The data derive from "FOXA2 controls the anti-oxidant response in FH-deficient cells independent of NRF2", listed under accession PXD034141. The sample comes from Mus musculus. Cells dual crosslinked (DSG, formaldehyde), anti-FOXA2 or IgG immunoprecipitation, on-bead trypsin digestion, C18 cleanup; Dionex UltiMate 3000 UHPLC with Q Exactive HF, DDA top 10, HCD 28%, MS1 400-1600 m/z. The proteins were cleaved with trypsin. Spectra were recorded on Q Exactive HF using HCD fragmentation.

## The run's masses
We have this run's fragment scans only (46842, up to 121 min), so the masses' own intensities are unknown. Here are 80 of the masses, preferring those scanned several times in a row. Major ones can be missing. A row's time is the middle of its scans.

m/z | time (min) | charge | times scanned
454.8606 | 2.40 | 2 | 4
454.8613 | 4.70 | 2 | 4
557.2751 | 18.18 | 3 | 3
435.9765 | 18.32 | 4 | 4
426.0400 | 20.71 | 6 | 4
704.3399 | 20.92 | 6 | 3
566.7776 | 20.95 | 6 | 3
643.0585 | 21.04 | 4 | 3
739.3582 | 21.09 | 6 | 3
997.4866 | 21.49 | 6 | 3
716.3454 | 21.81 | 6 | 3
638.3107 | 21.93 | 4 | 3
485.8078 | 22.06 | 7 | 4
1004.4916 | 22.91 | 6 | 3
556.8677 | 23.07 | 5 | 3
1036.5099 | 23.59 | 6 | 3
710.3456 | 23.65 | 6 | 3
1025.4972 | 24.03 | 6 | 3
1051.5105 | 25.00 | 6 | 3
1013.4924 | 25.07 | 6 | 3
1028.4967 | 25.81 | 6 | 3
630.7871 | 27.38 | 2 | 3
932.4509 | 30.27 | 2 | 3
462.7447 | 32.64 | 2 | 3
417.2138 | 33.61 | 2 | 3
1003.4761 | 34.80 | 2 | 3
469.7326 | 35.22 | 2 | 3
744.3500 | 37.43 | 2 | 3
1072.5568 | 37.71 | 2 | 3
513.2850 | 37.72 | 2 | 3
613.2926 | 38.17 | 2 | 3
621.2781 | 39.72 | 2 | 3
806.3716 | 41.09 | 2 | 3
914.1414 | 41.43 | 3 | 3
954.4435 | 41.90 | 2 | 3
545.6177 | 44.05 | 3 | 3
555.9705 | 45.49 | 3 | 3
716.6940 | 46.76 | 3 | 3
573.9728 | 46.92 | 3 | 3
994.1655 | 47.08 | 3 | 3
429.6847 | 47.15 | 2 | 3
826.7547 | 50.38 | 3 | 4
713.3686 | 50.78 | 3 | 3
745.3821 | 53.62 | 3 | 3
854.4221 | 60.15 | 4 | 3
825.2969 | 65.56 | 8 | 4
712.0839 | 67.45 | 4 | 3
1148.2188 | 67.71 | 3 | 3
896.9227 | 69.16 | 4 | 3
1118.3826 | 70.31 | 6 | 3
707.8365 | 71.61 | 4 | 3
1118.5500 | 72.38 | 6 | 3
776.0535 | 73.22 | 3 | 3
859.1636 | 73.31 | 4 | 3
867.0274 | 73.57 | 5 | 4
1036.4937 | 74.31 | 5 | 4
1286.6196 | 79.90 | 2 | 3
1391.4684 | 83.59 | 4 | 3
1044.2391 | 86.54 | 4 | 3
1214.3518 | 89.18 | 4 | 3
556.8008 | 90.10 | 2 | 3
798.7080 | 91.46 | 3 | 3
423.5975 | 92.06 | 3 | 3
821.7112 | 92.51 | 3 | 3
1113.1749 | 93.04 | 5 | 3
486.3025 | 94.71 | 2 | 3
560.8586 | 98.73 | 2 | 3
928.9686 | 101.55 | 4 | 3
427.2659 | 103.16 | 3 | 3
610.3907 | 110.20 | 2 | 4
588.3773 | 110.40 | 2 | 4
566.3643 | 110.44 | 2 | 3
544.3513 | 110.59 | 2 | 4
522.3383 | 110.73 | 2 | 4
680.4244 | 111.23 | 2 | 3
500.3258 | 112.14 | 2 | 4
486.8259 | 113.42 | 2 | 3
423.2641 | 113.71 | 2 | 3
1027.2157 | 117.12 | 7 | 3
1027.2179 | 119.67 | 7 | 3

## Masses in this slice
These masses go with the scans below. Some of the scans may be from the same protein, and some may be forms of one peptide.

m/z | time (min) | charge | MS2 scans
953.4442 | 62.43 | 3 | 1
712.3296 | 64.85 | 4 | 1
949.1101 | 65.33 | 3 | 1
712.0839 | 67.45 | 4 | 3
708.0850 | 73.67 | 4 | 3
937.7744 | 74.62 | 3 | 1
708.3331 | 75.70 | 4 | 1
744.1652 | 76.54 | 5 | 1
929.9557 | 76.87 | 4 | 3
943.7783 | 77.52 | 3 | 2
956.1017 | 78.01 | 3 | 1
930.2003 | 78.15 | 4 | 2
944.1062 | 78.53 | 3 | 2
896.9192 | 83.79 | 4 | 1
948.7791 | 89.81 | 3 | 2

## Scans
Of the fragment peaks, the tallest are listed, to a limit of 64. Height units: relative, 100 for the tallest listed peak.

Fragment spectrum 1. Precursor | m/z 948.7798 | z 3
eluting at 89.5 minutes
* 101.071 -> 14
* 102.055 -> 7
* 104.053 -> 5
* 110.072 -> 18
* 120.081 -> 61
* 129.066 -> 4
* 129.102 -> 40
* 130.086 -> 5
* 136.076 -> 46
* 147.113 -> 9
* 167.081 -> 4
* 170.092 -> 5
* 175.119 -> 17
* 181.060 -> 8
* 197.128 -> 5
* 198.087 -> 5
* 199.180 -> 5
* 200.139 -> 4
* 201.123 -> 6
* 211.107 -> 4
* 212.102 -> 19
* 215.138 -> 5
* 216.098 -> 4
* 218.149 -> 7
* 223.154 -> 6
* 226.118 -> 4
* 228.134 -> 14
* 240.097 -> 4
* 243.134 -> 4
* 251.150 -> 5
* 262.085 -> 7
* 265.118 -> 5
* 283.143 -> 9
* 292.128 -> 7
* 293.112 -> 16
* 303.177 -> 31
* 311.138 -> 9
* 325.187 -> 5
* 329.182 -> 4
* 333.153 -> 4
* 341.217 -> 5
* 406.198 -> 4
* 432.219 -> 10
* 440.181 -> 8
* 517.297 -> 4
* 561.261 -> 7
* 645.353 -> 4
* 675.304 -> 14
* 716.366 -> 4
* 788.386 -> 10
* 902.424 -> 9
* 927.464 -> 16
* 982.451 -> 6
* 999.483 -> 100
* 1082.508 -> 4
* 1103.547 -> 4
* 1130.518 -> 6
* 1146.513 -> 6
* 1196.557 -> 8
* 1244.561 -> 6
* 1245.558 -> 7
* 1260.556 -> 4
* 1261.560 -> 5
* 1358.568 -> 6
Fragment matches: 999.483 is y8; 120.081 is imm. F; 136.076 is imm. Y; 303.177 is y2; 212.102 is int. PN; 175.119 is y1; 293.112 is int. YE; 675.304 is y5; 228.134 is int. LN; 101.071 is imm. Q; 432.219 is y3; 788.386 is y6; 283.143 is int. FY-CO; 311.138 is int. FY; 902.424 is y7; 1196.557 is y10-CH4SO; 440.181 is int. FYE; 561.261 is y4; 102.055 is imm. E; 262.085 is int. NM(ox); 1146.513 is y9; 982.451 is y8-NH3; 198.087 is int. QS-H2O; 104.053 is imm. M; 325.187 is int. PNL; 1261.560 is y10+i; 265.118 is int. YE-CO; 215.138 is int. EI-CO; 341.217 is int. ILN; 200.139 is int. LN-CO; 216.098 is int. QS; 406.198 is int. YEI; 1260.556 is y10; 243.134 is int. EI
Proposed sequence: FNKDQQSAFYEILNM(ox)PNLNEEQR (prob. 0.90)
Source protein: Immunoglobulin G-binding protein A (spa, P38507, Staphylococcus aureus), a common contaminant

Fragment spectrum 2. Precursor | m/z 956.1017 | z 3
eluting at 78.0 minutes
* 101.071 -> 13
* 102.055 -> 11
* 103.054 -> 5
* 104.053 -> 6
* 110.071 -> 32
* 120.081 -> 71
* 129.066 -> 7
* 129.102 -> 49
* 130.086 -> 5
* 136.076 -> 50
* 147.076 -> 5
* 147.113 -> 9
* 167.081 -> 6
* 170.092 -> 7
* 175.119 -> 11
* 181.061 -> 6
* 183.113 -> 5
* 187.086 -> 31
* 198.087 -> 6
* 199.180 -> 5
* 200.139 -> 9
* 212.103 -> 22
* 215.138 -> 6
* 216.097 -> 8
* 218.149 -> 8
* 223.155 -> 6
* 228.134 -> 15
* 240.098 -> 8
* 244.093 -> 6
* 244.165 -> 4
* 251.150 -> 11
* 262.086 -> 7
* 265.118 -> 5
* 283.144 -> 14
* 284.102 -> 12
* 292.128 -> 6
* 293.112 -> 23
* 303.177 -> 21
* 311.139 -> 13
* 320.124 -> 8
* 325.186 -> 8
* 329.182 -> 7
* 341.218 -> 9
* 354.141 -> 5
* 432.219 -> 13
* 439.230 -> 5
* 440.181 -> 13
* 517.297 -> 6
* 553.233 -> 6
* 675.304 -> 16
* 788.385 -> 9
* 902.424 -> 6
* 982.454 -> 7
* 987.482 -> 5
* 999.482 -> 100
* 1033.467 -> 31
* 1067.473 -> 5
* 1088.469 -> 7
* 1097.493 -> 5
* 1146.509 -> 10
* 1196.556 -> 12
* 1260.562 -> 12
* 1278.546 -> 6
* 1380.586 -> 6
Relative to scan 1, the neutral mass is about 21.97 Da heavier. Shared peaks include that scan's y2, y3, y5, y6, y7, y8, y9 and y10.
Fragment matches: 999.482 is y8; 120.081 is imm. F; 136.076 is imm. Y; 293.112 is int. YE; 212.103 is int. PN; 303.177 is y2; 675.304 is y5; 228.134 is int. LN; 283.144 is int. FY-CO; 440.181 is int. FYE; 311.139 is int. FY; 101.071 is imm. Q; 432.219 is y3; 1260.562 is y10; 1196.556 is y10-CH4SO; 175.119 is y1; 102.055 is imm. E; 1146.509 is y9; 788.385 is y6; 341.218 is int. ILN; 200.139 is int. LN-CO; 325.186 is int. PNL; 216.097 is int. QS; 1088.469 is b9; 262.086 is int. NM(ox); 982.454 is y8-NH3; 104.053 is imm. M; 1380.586 is b11; 198.087 is int. QS-H2O; 902.424 is y7; 244.093 is int. NE; 439.230 is int. PNLN; 265.118 is int. YE-CO
Proposed sequence: FNKDQQSAFYEILNM(ox)PNLNEEQR + a sodium ion in place of a proton (+21.982 Da) (site open) (prob. 0.90)
Source protein: Immunoglobulin G-binding protein A (spa, P38507, Staphylococcus aureus), a common contaminant

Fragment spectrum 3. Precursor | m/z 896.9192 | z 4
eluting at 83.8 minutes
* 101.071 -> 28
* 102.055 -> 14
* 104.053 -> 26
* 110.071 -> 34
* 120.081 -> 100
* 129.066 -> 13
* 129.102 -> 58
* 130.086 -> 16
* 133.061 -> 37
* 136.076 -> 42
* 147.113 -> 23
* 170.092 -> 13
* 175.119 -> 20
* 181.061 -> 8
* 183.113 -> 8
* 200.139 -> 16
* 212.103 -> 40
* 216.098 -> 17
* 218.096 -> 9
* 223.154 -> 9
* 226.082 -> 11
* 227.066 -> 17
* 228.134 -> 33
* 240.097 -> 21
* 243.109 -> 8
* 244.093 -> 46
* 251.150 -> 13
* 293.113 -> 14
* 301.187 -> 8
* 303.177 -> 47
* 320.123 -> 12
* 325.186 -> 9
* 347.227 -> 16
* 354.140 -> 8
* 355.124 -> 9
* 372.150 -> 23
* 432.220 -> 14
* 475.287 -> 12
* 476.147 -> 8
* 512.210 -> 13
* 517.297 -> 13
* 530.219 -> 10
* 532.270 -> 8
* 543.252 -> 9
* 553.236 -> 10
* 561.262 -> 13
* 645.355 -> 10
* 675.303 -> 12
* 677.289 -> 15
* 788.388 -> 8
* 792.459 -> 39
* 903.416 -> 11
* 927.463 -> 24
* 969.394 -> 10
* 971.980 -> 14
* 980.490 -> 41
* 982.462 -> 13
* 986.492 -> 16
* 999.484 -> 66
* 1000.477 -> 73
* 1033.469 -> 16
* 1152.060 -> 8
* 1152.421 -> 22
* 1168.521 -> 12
Fragment matches: 120.081 is imm. F; 999.484 is y8; 303.177 is y2; 136.076 is imm. Y; 101.071 is imm. Q; 104.053 is imm. M; 372.150 is int. DQQ; 240.097 is b3-H2O; 175.119 is y1; 102.055 is imm. E; 432.220 is y3; 561.262 is y4; 982.462 is y8-NH3; 675.303 is y5; 325.186 is int. PNL; 543.252 is y4-H2O; 788.388 is y6
Proposed sequence: ADAQQNKFN(deam)KDQQSAFYEILNMPNLNEEQR (prob. 0.10); or ADAQQNKFNKDQQSAFYEILNMPN(deam)LNEEQR (prob. 0.10); or ADAQQN(deam)KFNKDQQSAFYEILNMPNLNEEQR (prob. 0.10); or ADAQQNKFNKDQQSAFYEILN(deam)MPNLNEEQR (prob. 0.10); or something unlisted (prob. 0.60)
Localization is not certain.
Source protein: Immunoglobulin G-binding protein A (spa, P38507, Staphylococcus aureus), a common contaminant, if the peptide is right

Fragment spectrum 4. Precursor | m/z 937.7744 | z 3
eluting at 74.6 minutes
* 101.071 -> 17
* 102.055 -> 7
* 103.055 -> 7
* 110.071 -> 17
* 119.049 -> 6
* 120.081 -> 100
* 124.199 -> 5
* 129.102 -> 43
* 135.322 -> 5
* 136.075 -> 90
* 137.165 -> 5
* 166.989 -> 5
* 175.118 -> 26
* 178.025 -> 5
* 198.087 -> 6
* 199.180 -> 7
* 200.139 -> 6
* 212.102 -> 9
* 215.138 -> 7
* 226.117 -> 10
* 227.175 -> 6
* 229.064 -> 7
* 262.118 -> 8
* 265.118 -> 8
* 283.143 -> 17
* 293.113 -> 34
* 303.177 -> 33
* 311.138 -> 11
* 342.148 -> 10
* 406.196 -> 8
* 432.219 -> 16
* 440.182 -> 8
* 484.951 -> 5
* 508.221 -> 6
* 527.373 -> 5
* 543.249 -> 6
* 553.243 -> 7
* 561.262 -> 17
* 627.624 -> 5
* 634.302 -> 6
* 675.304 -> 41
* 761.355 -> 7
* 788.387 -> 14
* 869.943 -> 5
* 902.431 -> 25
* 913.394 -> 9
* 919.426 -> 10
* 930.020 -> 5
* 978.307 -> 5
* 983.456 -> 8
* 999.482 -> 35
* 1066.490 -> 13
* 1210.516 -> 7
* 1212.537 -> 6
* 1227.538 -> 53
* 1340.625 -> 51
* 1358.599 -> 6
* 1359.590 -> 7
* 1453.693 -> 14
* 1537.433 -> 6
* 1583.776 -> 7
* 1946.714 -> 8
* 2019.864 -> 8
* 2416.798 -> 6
Compared with scan 1, the neutral mass is about 33.02 Da lighter. Recurring here: scan 1's y1, y2, y3, y4, y5, y6, y7 and y8. Shifted by that mass: scan 1's y10 to 1227.538.
Fragment matches: 120.081 is imm. F; 136.075 is imm. Y; 1227.538 is y10; 1340.625 is y11; 675.304 is y5; 999.482 is y8; 293.113 is int. YE; 303.177 is y2; 175.118 is y1; 902.431 is y7; 561.262 is y4; 283.143 is int. FY-CO; 101.071 is imm. Q; 432.219 is y3; 788.387 is y6; 1066.490 is b9; 311.138 is int. FY; 919.426 is b8; 342.148 is int. LN(-nh3)M; 212.102 is int. PN; 440.182 is int. FYE; 406.196 is int. YEI; 265.118 is int. YE-CO; 262.118 is b2; 102.055 is imm. E; 761.355 is b6; 229.064 is int. N(-nh3)M; 199.180 is int. IL-CO; 1210.516 is y10-NH3; 227.175 is int. IL; 1212.537 is b10-NH3; 543.249 is y4-H2O; 1358.599 is b11
Proposed sequence: FNKDQQSAFYEILN(-nh3)MPNLNEEQR (prob. 0.75); or something unlisted (prob. 0.25)
Source protein: Immunoglobulin G-binding protein A (spa, P38507, Staphylococcus aureus), a common contaminant, if the peptide is right

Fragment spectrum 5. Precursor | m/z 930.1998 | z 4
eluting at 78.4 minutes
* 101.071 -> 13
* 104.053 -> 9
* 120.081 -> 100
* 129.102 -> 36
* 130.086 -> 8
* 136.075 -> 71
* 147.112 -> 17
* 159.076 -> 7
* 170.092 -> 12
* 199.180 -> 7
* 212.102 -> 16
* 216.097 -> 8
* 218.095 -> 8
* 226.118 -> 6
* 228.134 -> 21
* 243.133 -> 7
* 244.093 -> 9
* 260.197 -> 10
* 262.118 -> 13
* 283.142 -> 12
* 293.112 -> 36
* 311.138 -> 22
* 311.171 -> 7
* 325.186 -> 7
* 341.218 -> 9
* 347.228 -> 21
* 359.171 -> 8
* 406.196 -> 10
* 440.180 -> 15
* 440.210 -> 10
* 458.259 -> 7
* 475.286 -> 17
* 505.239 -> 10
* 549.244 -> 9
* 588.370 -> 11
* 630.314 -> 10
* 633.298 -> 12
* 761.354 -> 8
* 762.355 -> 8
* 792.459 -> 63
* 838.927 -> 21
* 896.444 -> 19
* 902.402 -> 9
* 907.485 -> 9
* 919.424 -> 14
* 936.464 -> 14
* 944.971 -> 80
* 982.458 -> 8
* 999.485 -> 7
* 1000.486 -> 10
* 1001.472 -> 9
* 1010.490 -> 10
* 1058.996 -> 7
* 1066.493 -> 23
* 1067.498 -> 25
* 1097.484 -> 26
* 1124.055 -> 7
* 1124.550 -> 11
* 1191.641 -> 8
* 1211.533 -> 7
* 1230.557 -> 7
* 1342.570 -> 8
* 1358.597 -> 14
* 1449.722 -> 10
Fragment matches: 120.081 is imm. F; 944.971 is y16^2; 136.075 is imm. Y; 792.459 is y7; 293.112 is int. YE; 129.102 is y1-H2O; 1067.498 is b9+i; 1066.493 is b9; 311.138 is int. FY; 838.927 is y14^2; 228.134 is int. LN; 347.228 is y3; 896.444 is y15^2; 475.286 is y4; 147.112 is y1; 440.180 is int. FYE; 1358.597 is b11; 936.464 is y16-NH3^2; 919.424 is b8; 101.071 is imm. Q; 262.118 is b2; 633.298 is b5; 283.142 is int. FY-CO; 1124.550 is y19^2+i; 588.370 is y5; 260.197 is y2; 630.314 is y16^3; 440.210 is int. PN(deam)LN; 505.239 is b4; 1010.490 is y17^2; 406.196 is int. YEI; 1449.722 is y12; 244.093 is int. DQ; 907.485 is y8; 341.218 is int. ILN; 104.053 is imm. M; 902.402 is b8-NH3; 130.086 is y1-NH3; 359.171 is int. LNM; 761.354 is b6; 1191.641 is y10; 216.097 is int. QS; 1058.996 is y18-NH3^2; 1124.055 is y19^2; 159.076 is int. SA; 458.259 is y4-NH3; 243.133 is int. EI; 1211.533 is b10-H2O
Proposed sequence: FNKDQQSAFYEILNMPN(deam)LNEEQRN(deam)GFIQSLK (prob. 0.90); or FNKDQQSAFYEILNMPNLN(deam)EEQRN(deam)GFIQSLK (prob. 0.05)
Localization is not certain.
Source protein: Immunoglobulin G-binding protein A (spa, P38507, Staphylococcus aureus), a common contaminant

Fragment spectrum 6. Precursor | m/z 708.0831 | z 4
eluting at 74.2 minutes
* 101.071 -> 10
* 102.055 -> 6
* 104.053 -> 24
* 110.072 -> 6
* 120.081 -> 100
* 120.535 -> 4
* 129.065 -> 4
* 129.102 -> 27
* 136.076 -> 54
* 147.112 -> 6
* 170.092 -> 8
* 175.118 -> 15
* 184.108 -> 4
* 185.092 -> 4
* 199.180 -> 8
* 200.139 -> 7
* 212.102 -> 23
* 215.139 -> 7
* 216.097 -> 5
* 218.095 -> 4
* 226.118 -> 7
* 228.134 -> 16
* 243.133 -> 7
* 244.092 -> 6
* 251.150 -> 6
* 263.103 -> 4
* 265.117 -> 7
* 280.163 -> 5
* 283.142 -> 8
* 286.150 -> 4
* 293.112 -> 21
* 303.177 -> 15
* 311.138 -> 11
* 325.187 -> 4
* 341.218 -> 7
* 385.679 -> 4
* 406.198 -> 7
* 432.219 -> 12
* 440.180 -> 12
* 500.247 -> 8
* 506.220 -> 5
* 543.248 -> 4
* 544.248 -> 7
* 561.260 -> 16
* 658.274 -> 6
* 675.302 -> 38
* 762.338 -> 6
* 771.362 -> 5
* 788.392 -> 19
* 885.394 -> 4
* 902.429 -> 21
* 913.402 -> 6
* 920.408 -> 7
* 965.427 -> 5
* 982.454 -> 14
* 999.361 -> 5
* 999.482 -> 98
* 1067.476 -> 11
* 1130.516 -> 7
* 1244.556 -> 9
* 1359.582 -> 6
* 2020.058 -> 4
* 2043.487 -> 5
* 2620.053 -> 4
Against scan 1, the neutral mass is about 15.01 Da lighter. Shared peaks include that scan's y1, y2, y3, y4, y5, y6, y7 and y8.
Fragment matches: 120.081 is imm. F; 999.482 is y8; 136.076 is imm. Y; 675.302 is y5; 104.053 is imm. M; 212.102 is int. PN; 902.429 is y7; 293.112 is int. YE; 788.392 is y6; 561.260 is y4; 228.134 is int. LN; 175.118 is y1; 303.177 is y2; 982.454 is y8-NH3; 432.219 is y3; 440.180 is int. FYE; 1067.476 is b9; 311.138 is int. FY; 101.071 is imm. Q; 1244.556 is y10; 500.247 is y8^2; 283.142 is int. FY-CO; 243.133 is int. EI; 920.408 is b8; 341.218 is int. ILN; 1130.516 is y9; 265.117 is int. YE-CO; 406.198 is int. YEI; 215.139 is int. EI-CO; 200.139 is int. LN-CO; 102.055 is imm. E; 1359.582 is b11; 244.092 is int. DQ; 762.338 is b6; 658.274 is y5-NH3; 506.220 is b4; 216.097 is int. QS; 771.362 is y6-NH3; 543.248 is y4-H2O; 325.187 is int. PNL; 286.150 is y2-NH3; 263.103 is b2; 184.108 is int. PN-CO
Proposed sequence: FN(deam)KDQQSAFYEILNMPNLNEEQR (prob. 0.95)
Source protein: Immunoglobulin G-binding protein A (spa, P38507, Staphylococcus aureus), a common contaminant

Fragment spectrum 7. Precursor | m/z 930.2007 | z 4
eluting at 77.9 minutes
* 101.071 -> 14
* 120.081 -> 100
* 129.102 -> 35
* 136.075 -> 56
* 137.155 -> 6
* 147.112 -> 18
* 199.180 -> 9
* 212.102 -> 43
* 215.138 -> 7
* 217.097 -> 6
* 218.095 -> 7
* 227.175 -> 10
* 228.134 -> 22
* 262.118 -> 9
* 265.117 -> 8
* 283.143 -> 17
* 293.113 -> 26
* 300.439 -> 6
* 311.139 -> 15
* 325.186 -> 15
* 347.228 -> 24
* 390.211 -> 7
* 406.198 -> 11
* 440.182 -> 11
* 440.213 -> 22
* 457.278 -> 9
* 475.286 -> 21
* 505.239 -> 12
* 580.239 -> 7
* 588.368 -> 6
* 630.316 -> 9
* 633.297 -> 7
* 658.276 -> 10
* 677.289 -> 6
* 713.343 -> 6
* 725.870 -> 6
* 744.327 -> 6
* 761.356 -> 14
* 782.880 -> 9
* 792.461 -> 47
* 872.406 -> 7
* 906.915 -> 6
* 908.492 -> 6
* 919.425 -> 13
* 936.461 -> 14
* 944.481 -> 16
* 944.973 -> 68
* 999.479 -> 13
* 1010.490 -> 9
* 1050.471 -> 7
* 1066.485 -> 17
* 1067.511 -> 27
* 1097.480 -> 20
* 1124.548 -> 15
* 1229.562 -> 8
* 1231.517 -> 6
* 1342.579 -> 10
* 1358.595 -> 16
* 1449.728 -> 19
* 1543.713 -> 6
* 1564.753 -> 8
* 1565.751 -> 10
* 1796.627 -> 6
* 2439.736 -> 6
The same precursor as scan 5. A modification may sit on another residue here, which would move the fragments between the two sites. Recurring here: scan 5's y3, y4, y5, y7, y12, y16^2, y16^3 and y17^2.
Fragment matches: 120.081 is imm. F; 944.973 is y16^2; 136.075 is imm. Y; 792.461 is y7; 212.102 is int. PN; 129.102 is y1-H2O; 1067.511 is y18^2; 293.113 is int. YE; 347.228 is y3; 228.134 is int. LN; 440.213 is int. PNLN(deam); 475.286 is y4; 1449.728 is y12; 147.112 is y1; 1066.485 is b9; 283.143 is int. FY-CO; 1358.595 is b11; 325.186 is int. PNL; 311.139 is int. FY; 101.071 is imm. Q; 936.461 is y16-NH3^2; 761.356 is b6; 919.425 is b8; 505.239 is b4; 440.182 is int. FYE; 406.198 is int. YEI; 1565.751 is y13+i; 227.175 is int. IL; 1010.490 is y17^2; 630.316 is y16^3; 457.278 is y4-H2O; 262.118 is b2; 199.180 is int. IL-CO; 782.880 is y13^2; 265.117 is int. YE-CO; 1229.562 is b10; 1564.753 is y13; 633.297 is b5; 390.211 is b3; 906.915 is b15-NH3^2; 744.327 is b6-NH3; 588.368 is y5
Proposed sequence: FNKDQQSAFYEILNMPNLN(deam)EEQRN(deam)GFIQSLK (prob. 0.90); or FNKDQQSAFYEILNMPNLNEEQ(deam)RN(deam)GFIQSLK (prob. 0.05)
Localization is not certain.
Source protein: Immunoglobulin G-binding protein A (spa, P38507, Staphylococcus aureus), a common contaminant

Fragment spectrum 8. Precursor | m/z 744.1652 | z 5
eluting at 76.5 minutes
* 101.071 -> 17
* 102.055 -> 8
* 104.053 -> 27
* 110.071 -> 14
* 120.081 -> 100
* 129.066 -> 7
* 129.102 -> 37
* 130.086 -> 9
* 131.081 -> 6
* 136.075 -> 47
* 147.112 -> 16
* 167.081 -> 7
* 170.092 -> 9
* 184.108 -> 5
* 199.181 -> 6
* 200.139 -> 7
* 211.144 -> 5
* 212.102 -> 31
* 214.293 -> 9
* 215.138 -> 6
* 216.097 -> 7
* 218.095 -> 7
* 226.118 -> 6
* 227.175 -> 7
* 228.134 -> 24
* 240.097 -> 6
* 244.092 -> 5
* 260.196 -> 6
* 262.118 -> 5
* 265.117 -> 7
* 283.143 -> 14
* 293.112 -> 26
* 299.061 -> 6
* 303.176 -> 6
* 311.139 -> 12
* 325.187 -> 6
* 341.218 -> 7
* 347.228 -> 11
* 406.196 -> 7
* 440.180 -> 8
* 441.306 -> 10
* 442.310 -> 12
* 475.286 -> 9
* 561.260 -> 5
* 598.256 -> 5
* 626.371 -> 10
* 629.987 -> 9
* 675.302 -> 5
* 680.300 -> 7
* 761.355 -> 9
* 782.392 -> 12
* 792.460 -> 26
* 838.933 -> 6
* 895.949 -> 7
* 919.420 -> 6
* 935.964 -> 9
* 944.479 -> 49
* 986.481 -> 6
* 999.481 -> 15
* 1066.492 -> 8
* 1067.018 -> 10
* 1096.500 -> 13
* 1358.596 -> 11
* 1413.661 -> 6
Compared with scan 5, this peptide measures about 0.98 Da lighter. Recurring here: scan 5's b9, b11, y1, y2, y3, y4, y7 and y14^2. Shifted by that mass, divided by the ion's charge: scan 5's y15^2 to 895.949, y16^2 to 944.479, y16^3 to 629.987.
Fragment matches: 120.081 is imm. F; 944.479 is y16^2; 136.075 is imm. Y; 129.102 is y1-H2O; 212.102 is int. PN; 104.053 is imm. M; 792.460 is y7; 293.112 is int. YE; 228.134 is int. LN; 101.071 is imm. Q; 147.112 is y1; 283.143 is int. FY-CO; 782.392 is y13^2; 311.139 is int. FY; 1358.596 is b11; 347.228 is y3; 1067.018 is y18^2; 935.964 is y16-NH3^2; 475.286 is y4; 629.987 is y16^3; 130.086 is y1-NH3; 761.355 is b6; 1066.492 is b9; 440.180 is int. FYE; 102.055 is imm. E; 341.218 is int. ILN; 200.139 is int. LN-CO; 227.175 is int. IL; 406.196 is int. YEI; 265.117 is int. YE-CO; 216.097 is int. QS; 895.949 is y15^2; 919.420 is b8; 838.933 is y14^2; 199.181 is int. IL-CO; 260.196 is y2; 325.187 is int. PNL; 262.118 is b2; 184.108 is int. PN-CO; 244.092 is int. DQ
Proposed sequence: FNKDQQSAFYEILNMPNLNEEQRN(deam)GFIQSLK (prob. 0.85); or FNKDQQSAFYEILNMPNLN(deam)EEQRNGFIQSLK (prob. 0.05)
Localization is not certain.
Source protein: Immunoglobulin G-binding protein A (spa, P38507, Staphylococcus aureus), a common contaminant

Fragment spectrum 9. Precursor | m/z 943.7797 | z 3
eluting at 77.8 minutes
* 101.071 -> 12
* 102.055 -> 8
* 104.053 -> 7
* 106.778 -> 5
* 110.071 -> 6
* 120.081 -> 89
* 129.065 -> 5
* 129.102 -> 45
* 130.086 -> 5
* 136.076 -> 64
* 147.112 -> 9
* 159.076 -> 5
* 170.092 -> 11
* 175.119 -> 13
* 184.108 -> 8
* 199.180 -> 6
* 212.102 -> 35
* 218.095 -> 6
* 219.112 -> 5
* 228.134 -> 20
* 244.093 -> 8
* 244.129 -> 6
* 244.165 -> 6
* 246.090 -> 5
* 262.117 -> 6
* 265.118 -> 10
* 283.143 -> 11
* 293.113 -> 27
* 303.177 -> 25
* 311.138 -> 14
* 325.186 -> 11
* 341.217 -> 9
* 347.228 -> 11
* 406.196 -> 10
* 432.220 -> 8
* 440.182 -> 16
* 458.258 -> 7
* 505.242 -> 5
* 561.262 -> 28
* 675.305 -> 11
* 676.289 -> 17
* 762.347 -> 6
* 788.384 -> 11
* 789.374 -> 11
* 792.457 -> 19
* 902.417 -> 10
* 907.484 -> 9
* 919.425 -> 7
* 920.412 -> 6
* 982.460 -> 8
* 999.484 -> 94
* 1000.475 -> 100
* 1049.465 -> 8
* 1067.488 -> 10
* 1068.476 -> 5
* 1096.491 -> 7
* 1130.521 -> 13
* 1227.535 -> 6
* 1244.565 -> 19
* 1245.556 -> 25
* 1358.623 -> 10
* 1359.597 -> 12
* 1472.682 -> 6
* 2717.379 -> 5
The same neutral mass as scan 6, in a different charge state, but 4 min later. A modification may sit on another residue here, which would move the fragments between the two sites. The peaks in common include that scan's y3, y4, y5, y6, y7, y8, y9 and y10.
Fragment matches: 999.484 is y8; 120.081 is imm. F; 136.076 is imm. Y; 212.102 is int. PN; 561.262 is y4; 293.113 is int. YE; 303.177 is y2; 228.134 is int. LN; 1244.565 is y10; 440.182 is int. FYE; 311.138 is int. FY; 1130.521 is y9; 175.119 is y1; 101.071 is imm. Q; 1359.597 is b11; 283.143 is int. FY-CO; 788.384 is y6; 325.186 is int. PNL; 675.305 is y5; 265.118 is int. YE-CO; 1067.488 is b9; 902.417 is y7; 406.196 is int. YEI; 341.217 is int. ILN; 982.460 is y8-NH3; 432.220 is y3; 184.108 is int. PN-CO; 102.055 is imm. E; 1049.465 is b9-H2O; 244.093 is int. DQ; 104.053 is imm. M; 762.347 is b6; 1227.535 is y10-NH3; 244.129 is int. KD; 920.412 is b8; 262.117 is b2; 1472.682 is b12; 218.095 is int. NM-CO; 159.076 is int. SA; 219.112 is int. AF; 505.242 is b4; 246.090 is int. NM
Proposed sequence: FNKDQQ(deam)SAFYEILNMPNLNEEQR (prob. 0.55); or FNKDQ(deam)QSAFYEILNMPNLNEEQR (prob. 0.45)
Localization is not certain.
Source protein: Immunoglobulin G-binding protein A (spa, P38507, Staphylococcus aureus), a common contaminant

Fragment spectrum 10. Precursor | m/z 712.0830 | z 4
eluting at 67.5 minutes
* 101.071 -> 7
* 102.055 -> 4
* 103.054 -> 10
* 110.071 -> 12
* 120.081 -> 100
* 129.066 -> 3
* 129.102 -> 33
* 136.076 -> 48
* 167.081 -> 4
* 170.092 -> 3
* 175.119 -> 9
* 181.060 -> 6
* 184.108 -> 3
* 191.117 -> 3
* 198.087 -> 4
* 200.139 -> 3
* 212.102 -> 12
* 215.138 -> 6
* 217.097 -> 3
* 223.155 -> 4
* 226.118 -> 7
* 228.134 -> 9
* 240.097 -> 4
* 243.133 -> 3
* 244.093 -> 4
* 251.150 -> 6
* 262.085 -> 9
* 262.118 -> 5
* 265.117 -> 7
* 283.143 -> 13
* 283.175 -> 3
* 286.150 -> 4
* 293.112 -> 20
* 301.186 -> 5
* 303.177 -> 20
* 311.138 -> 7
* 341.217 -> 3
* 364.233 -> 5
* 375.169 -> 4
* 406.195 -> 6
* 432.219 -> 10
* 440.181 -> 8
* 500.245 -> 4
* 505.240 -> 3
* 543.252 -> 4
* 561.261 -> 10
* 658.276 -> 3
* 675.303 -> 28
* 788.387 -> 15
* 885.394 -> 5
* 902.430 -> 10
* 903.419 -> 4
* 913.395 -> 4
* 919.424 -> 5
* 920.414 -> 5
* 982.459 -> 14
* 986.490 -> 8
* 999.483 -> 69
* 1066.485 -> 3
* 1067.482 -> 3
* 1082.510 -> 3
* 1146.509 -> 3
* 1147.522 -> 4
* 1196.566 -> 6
Fragment matches: 120.081 is imm. F; 999.483 is y8; 136.076 is imm. Y; 675.303 is y5; 293.112 is int. YE; 303.177 is y2; 788.387 is y6; 982.459 is y8-NH3; 283.143 is int. FY-CO; 212.102 is int. PN; 561.261 is y4; 902.430 is y7; 432.219 is y3; 175.119 is y1; 228.134 is int. LN; 262.085 is int. NM(ox); 440.181 is int. FYE; 311.138 is int. FY; 265.117 is int. YE-CO; 101.071 is imm. Q; 215.138 is int. EI-CO; 1196.566 is y10-CH4SO; 406.195 is int. YEI; 919.424 is b8; 262.118 is b2; 102.055 is imm. E; 500.245 is y8^2; 543.252 is y4-H2O; 244.093 is int. DQ; 375.169 is int. LNM(ox); 1147.522 is y9+i; 286.150 is y2-NH3; 658.276 is y5-NH3; 243.133 is int. EI; 1067.482 is b9+i; 200.139 is int. LN-CO; 1146.509 is y9; 341.217 is int. ILN; 505.240 is b4; 184.108 is int. PN-CO; 1066.485 is b9
Proposed sequence: FNKDQQSAFYEILNM(ox)PNLNEEQR isolated at M+1 (prob. 0.50); or FNKDQQSAFYEILN(deam)M(ox)PNLNEEQR (prob. 0.25); or FNKDQQ(deam)SAFYEILNM(ox)PNLNEEQR (prob. 0.10); or FNKDQ(deam)QSAFYEILNM(ox)PNLNEEQR (prob. 0.05)
Source protein: Immunoglobulin G-binding protein A (spa, P38507, Staphylococcus aureus), a common contaminant

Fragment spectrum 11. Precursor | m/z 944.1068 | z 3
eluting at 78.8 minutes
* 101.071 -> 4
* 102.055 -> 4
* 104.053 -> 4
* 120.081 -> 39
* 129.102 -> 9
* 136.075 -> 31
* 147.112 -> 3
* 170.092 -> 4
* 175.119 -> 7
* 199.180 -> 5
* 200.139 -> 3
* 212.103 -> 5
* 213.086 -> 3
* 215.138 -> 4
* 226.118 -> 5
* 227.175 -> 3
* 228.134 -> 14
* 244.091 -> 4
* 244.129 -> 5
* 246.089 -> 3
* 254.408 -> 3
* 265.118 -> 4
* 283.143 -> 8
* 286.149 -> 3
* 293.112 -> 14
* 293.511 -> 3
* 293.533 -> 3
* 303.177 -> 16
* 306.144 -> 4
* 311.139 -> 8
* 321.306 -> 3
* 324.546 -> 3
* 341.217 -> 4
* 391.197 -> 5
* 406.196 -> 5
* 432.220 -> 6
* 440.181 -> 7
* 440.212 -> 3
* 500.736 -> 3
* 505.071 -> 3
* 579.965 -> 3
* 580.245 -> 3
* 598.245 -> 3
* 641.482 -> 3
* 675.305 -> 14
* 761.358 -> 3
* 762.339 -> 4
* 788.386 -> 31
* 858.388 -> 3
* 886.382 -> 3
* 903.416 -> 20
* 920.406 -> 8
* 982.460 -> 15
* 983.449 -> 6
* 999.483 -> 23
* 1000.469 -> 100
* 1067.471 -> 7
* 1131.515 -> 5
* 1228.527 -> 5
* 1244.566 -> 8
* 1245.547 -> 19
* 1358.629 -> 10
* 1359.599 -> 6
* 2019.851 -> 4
Compared with scan 6, this peptide measures about 1.00 Da heavier. Recurring here: that scan's b6, b8, b9, y1, y2, y3, y5 and y6. Moved by the same mass, divided by the ion's charge: scan 6's y7 to 903.416, y8 to 1000.469, y8^2 to 500.736, y9 to 1131.515, y10 to 1245.547.
Fragment matches: 1000.469 is y8; 120.081 is imm. F; 788.386 is y6; 136.075 is imm. Y; 903.416 is y7; 1245.547 is y10; 303.177 is y2; 982.460 is y8-H2O; 293.112 is int. YE; 228.134 is int. LN; 675.305 is y5; 1358.629 is y11; 283.143 is int. FY-CO; 920.406 is b8; 311.139 is int. FY; 175.119 is y1; 440.181 is int. FYE; 1067.471 is b9; 983.449 is y8-NH3; 432.220 is y3; 1131.515 is y9; 391.197 is b3; 244.129 is int. N(deam)K; 199.180 is int. IL-CO; 406.196 is int. YEI; 1228.527 is y10-NH3; 265.118 is int. YE-CO; 101.071 is imm. Q; 762.339 is b6; 104.053 is imm. M; 244.091 is int. DQ; 341.217 is int. ILN; 102.055 is imm. E; 306.144 is int. SAF; 886.382 is y7-NH3; 500.736 is y8^2; 200.139 is int. LN-CO; 286.149 is y2-NH3; 227.175 is int. IL; 246.089 is int. NM; 213.086 is int. PN(deam); 440.212 is int. PN(deam)LN
Proposed sequence: FN(deam)KDQQSAFYEILNMPN(deam)LNEEQR (prob. 0.80); or something unlisted (prob. 0.20)
Source protein: Immunoglobulin G-binding protein A (spa, P38507, Staphylococcus aureus), a common contaminant, if the peptide is right

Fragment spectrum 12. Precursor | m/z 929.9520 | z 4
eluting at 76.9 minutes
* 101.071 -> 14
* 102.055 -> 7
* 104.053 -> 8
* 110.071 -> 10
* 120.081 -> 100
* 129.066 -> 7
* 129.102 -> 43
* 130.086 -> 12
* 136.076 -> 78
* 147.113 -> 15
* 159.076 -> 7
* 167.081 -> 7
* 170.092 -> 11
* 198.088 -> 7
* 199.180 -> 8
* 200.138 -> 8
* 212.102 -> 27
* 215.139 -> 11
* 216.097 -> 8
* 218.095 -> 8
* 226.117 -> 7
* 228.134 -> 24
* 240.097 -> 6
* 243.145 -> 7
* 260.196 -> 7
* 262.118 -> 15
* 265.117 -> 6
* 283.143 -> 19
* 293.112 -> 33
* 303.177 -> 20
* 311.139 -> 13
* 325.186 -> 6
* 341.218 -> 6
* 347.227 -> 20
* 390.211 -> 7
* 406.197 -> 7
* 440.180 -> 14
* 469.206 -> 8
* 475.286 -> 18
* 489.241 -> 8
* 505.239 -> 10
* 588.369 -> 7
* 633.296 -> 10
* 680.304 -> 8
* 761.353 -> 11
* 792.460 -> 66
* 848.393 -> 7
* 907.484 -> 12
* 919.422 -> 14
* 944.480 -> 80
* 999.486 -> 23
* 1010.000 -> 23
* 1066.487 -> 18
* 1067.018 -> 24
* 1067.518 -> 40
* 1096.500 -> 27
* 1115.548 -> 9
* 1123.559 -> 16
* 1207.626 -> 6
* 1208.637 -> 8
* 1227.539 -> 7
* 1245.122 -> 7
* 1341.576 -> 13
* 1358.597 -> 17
The same neutral mass as scan 8, in a different charge state and at about the same time. Recurring here: scan 8's b11, y1, y2, y3, y4, y7, y16^2 and y18^2.
Fragment matches: 120.081 is imm. F; 944.480 is y16^2; 136.076 is imm. Y; 792.460 is y7; 129.102 is y1-H2O; 1067.518 is y18^2+i; 293.112 is int. YE; 212.102 is int. PN; 1067.018 is y18^2; 228.134 is int. LN; 1010.000 is y17^2; 347.227 is y3; 283.143 is int. FY-CO; 475.286 is y4; 1066.487 is b9; 1358.597 is b11; 1123.559 is y19^2; 147.113 is y1; 262.118 is b2; 101.071 is imm. Q; 919.422 is b8; 440.180 is int. FYE; 1341.576 is b11-NH3; 311.139 is int. FY; 907.484 is y8; 130.086 is y1-NH3; 761.353 is b6; 505.239 is b4; 633.296 is b5; 200.138 is int. LN-CO; 104.053 is imm. M; 469.206 is int. SAFY; 216.097 is int. QS; 406.197 is int. YEI; 102.055 is imm. E; 588.369 is y5; 848.393 is b7; 390.211 is b3; 260.196 is y2; 159.076 is int. SA; 243.145 is int. NK; 198.088 is int. QS-H2O; 325.186 is int. PNL; 341.218 is int. ILN; 265.117 is int. YE-CO
Proposed sequence: FNKDQQSAFYEILNMPNLNEEQRN(deam)GFIQSLK (prob. 0.90)
Source protein: Immunoglobulin G-binding protein A (spa, P38507, Staphylococcus aureus), a common contaminant

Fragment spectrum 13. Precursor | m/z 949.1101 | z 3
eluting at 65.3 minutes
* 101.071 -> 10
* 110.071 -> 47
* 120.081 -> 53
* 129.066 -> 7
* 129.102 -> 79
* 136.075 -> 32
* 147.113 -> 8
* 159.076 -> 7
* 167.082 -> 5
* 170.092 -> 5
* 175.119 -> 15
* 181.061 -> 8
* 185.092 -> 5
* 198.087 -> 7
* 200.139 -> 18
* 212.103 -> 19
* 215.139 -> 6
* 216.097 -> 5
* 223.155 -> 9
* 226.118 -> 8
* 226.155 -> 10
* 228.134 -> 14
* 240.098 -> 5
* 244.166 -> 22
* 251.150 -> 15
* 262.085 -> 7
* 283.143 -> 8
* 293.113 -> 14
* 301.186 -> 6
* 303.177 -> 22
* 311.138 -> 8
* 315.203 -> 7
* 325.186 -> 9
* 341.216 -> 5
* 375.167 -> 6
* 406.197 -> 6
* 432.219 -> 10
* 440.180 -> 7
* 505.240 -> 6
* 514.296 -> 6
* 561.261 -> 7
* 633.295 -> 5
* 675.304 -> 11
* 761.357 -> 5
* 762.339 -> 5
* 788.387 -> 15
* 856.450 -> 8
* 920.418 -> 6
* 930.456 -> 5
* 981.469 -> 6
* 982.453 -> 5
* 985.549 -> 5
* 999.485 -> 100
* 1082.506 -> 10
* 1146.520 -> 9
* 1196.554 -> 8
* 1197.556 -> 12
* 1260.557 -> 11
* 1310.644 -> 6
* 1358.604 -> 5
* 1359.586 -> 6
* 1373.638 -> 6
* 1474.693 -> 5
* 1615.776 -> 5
Fragment matches: 999.485 is y8; 120.081 is imm. F; 136.075 is imm. Y; 303.177 is y2; 212.103 is int. PN; 200.139 is int. LN-CO; 175.119 is y1; 788.387 is y6; 293.113 is int. YE; 228.134 is int. LN; 675.304 is y5; 1260.557 is y10; 101.071 is imm. Q; 432.219 is y3; 325.186 is int. PNL; 1146.520 is y9; 283.143 is int. FY-CO; 311.138 is int. FY; 262.085 is int. NM(ox); 159.076 is int. SA; 198.087 is int. QS-H2O; 440.180 is int. FYE; 561.261 is y4; 375.167 is int. LNM(ox); 981.469 is y8-H2O; 1373.638 is y11; 505.240 is b4; 406.197 is int. YEI; 216.097 is int. QS; 982.453 is y8-NH3; 633.295 is b5; 761.357 is b6; 1358.604 is b11; 341.216 is int. ILN; 1615.776 is y13
Proposed sequence: FNKDQQSAFYEILNM(ox)PNLNEEQR isolated at M+1 (prob. 0.55); or FNKDQQ(deam)SAFYEILNM(ox)PNLNEEQR (prob. 0.30); or something unlisted (prob. 0.15)
A deamidated peptide is hard to tell from a heavier isotope of the unmodified one.
Source protein: Immunoglobulin G-binding protein A (spa, P38507, Staphylococcus aureus), a common contaminant

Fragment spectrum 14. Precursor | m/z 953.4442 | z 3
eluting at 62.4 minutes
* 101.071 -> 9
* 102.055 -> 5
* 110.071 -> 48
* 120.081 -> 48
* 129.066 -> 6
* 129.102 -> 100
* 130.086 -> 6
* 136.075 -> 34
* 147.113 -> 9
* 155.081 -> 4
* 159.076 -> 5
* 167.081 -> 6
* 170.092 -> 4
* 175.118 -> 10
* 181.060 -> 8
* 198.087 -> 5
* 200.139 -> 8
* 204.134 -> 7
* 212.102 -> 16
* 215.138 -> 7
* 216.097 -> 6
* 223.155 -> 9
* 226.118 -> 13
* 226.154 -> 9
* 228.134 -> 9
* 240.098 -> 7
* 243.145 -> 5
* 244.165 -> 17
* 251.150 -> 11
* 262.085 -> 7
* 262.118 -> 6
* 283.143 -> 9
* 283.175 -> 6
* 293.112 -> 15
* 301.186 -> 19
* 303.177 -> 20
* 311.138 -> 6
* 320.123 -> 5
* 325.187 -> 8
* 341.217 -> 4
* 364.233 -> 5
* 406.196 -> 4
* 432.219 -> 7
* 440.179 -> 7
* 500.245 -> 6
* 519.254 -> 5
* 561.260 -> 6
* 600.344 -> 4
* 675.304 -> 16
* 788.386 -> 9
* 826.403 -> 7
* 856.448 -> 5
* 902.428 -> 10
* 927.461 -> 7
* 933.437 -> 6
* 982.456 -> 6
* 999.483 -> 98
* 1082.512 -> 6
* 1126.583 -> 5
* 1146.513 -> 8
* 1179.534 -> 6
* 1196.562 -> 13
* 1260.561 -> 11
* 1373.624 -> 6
Fragment matches: no ion series assigned
Proposed sequence: unknown

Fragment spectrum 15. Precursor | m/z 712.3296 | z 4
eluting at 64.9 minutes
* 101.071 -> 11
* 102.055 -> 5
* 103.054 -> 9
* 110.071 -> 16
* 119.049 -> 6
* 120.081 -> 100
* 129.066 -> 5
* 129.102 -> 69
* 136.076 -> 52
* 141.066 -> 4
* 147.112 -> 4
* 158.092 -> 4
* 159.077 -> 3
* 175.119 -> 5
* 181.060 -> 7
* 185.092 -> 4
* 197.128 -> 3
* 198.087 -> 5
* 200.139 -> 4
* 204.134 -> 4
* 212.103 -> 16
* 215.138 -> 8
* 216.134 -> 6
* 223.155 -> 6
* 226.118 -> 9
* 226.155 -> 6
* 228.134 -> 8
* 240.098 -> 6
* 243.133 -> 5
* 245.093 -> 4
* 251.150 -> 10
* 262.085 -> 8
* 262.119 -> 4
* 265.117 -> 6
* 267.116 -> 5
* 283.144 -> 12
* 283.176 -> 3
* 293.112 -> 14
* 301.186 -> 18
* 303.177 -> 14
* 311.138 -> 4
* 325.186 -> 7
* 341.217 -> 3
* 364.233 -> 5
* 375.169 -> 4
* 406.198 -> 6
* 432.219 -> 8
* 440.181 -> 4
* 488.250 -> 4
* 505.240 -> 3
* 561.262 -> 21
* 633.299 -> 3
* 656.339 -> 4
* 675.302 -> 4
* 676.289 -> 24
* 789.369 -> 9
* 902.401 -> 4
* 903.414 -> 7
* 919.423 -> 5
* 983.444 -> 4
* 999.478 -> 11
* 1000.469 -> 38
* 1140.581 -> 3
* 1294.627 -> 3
Fragment matches: 120.081 is imm. F; 136.076 is imm. Y; 1000.469 is y8; 676.289 is y5; 561.262 is y4; 212.103 is int. PN; 293.112 is int. YE; 303.177 is y2; 283.144 is int. FY-CO; 101.071 is imm. Q; 789.369 is y6; 215.138 is int. EI-CO; 432.219 is y3; 228.134 is int. LN; 262.085 is int. NM(ox); 325.186 is int. PNL; 903.414 is y7; 265.117 is int. YE-CO; 406.198 is int. YEI; 175.119 is y1; 919.423 is b8; 102.055 is imm. E; 243.133 is int. EI; 902.401 is b8-NH3; 158.092 is y1-NH3; 200.139 is int. LN-CO; 983.444 is y8-NH3; 440.181 is int. FYE; 311.138 is int. FY; 141.066 is int. SA-H2O; 245.093 is b2-NH3; 262.119 is b2; 488.250 is int. ILNM(ox); 375.169 is int. LNM(ox); 341.217 is int. ILN; 633.299 is b5; 505.240 is b4; 159.077 is int. SA
Proposed sequence: FNKDQQSAFYEILNM(ox)PNLN(deam)EEQR isolated at M+1 (prob. 0.65); or FNKDQQSAFYEILN(deam)M(ox)PNLN(deam)EEQR (prob. 0.20); or something unlisted (prob. 0.15)
Source protein: Immunoglobulin G-binding protein A (spa, P38507, Staphylococcus aureus), a common contaminant

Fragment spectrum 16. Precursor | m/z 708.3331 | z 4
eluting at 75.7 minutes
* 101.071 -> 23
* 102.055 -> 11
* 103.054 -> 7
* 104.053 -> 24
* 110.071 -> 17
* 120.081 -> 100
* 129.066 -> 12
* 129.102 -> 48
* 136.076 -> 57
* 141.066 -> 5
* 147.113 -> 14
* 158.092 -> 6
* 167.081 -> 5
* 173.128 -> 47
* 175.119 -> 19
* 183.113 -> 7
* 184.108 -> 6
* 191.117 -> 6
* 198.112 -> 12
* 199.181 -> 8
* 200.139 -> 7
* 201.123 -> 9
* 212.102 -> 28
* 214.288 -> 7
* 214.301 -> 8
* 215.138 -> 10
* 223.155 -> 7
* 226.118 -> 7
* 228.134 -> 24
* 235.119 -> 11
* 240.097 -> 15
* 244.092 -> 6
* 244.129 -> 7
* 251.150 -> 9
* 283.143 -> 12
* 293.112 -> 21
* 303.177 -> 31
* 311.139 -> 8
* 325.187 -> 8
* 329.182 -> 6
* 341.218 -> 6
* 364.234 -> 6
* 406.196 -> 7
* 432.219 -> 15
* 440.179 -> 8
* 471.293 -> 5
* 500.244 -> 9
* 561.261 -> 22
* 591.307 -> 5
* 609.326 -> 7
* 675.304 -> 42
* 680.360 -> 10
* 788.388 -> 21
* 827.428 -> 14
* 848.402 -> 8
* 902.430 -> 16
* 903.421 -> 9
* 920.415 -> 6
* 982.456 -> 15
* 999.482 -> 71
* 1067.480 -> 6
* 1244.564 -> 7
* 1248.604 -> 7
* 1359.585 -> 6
Fragment matches: 120.081 is imm. F; 999.482 is y8; 136.076 is imm. Y; 675.304 is y5; 303.177 is y2; 212.102 is int. PN; 104.053 is imm. M; 228.134 is int. LN; 101.071 is imm. Q; 561.261 is y4; 293.112 is int. YE; 788.388 is y6; 175.119 is y1; 902.430 is y7; 432.219 is y3; 982.456 is y8-NH3; 283.143 is int. FY-CO; 102.055 is imm. E; 500.244 is y8^2; 440.179 is int. FYE; 311.139 is int. FY; 325.187 is int. PNL; 406.196 is int. YEI; 244.129 is int. KD; 1244.564 is y10; 200.139 is int. LN-CO; 920.415 is b8; 1067.480 is b9; 244.092 is int. NE; 184.108 is int. PN-CO; 1359.585 is b11; 341.218 is int. ILN; 158.092 is y1-NH3
Proposed sequence: FNKDQ(deam)QSAFYEILNMPNLNEEQR isolated at M+1 (prob. 0.85); or something unlisted (prob. 0.15)
Source protein: Immunoglobulin G-binding protein A (spa, P38507, Staphylococcus aureus), a common contaminant

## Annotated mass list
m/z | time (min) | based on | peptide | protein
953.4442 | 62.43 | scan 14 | not assigned | -
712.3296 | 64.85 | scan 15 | FNKDQQSAFYEILNM(ox)PNLN(deam)EEQR isolated at M+1 (modification uncertain) | spa of Staphylococcus aureus, a contaminant
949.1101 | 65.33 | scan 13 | FNKDQQSAFYEILNM(ox)PNLNEEQR isolated at M+1 (uncertain) | spa of Staphylococcus aureus, a contaminant
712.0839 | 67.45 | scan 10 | FNKDQQSAFYEILNM(ox)PNLNEEQR isolated at M+1 (modification uncertain) | spa of Staphylococcus aureus, a contaminant
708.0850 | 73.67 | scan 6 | FN(deam)KDQQSAFYEILNMPNLNEEQR | spa of Staphylococcus aureus, a contaminant
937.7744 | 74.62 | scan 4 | FNKDQQSAFYEILN(-nh3)MPNLNEEQR (uncertain) | spa of Staphylococcus aureus, a contaminant, if the peptide is right
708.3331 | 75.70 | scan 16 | FNKDQ(deam)QSAFYEILNMPNLNEEQR isolated at M+1 | spa of Staphylococcus aureus, a contaminant
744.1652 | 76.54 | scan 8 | FNKDQQSAFYEILNMPNLNEEQRN(deam)GFIQSLK (site uncertain) | spa of Staphylococcus aureus, a contaminant
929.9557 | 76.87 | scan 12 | FNKDQQSAFYEILNMPNLNEEQRN(deam)GFIQSLK | spa of Staphylococcus aureus, a contaminant
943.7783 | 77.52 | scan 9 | FNKDQQ(deam)SAFYEILNMPNLNEEQR (site uncertain) | spa of Staphylococcus aureus, a contaminant
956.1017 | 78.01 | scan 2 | FNKDQQSAFYEILNM(ox)PNLNEEQR plus a sodium ion in place of a proton (+21.982 Da), site not determined | spa of Staphylococcus aureus, a contaminant
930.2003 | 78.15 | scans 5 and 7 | FNKDQQSAFYEILNMPN(deam)LNEEQRN(deam)GFIQSLK (site uncertain) | spa of Staphylococcus aureus, a contaminant
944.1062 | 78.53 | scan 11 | FN(deam)KDQQSAFYEILNMPN(deam)LNEEQR (uncertain) | spa of Staphylococcus aureus, a contaminant, if the peptide is right
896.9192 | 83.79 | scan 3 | ADAQQNKFN(deam)KDQQSAFYEILNMPNLNEEQR (only a guess) | spa of Staphylococcus aureus, a contaminant, if the peptide is right
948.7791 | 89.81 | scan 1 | FNKDQQSAFYEILNM(ox)PNLNEEQR | spa of Staphylococcus aureus, a contaminant

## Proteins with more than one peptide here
- Scans 1, 2, 5, 6, 7, 8, 9, 10, 12, 13, 15 and 16: 2 peptides of Immunoglobulin G-binding protein A (spa, P38507, Staphylococcus aureus), a common contaminant. These scans cover residues 100-130 of its 508 residues. Scans 3, 4 and 11 may belong here too.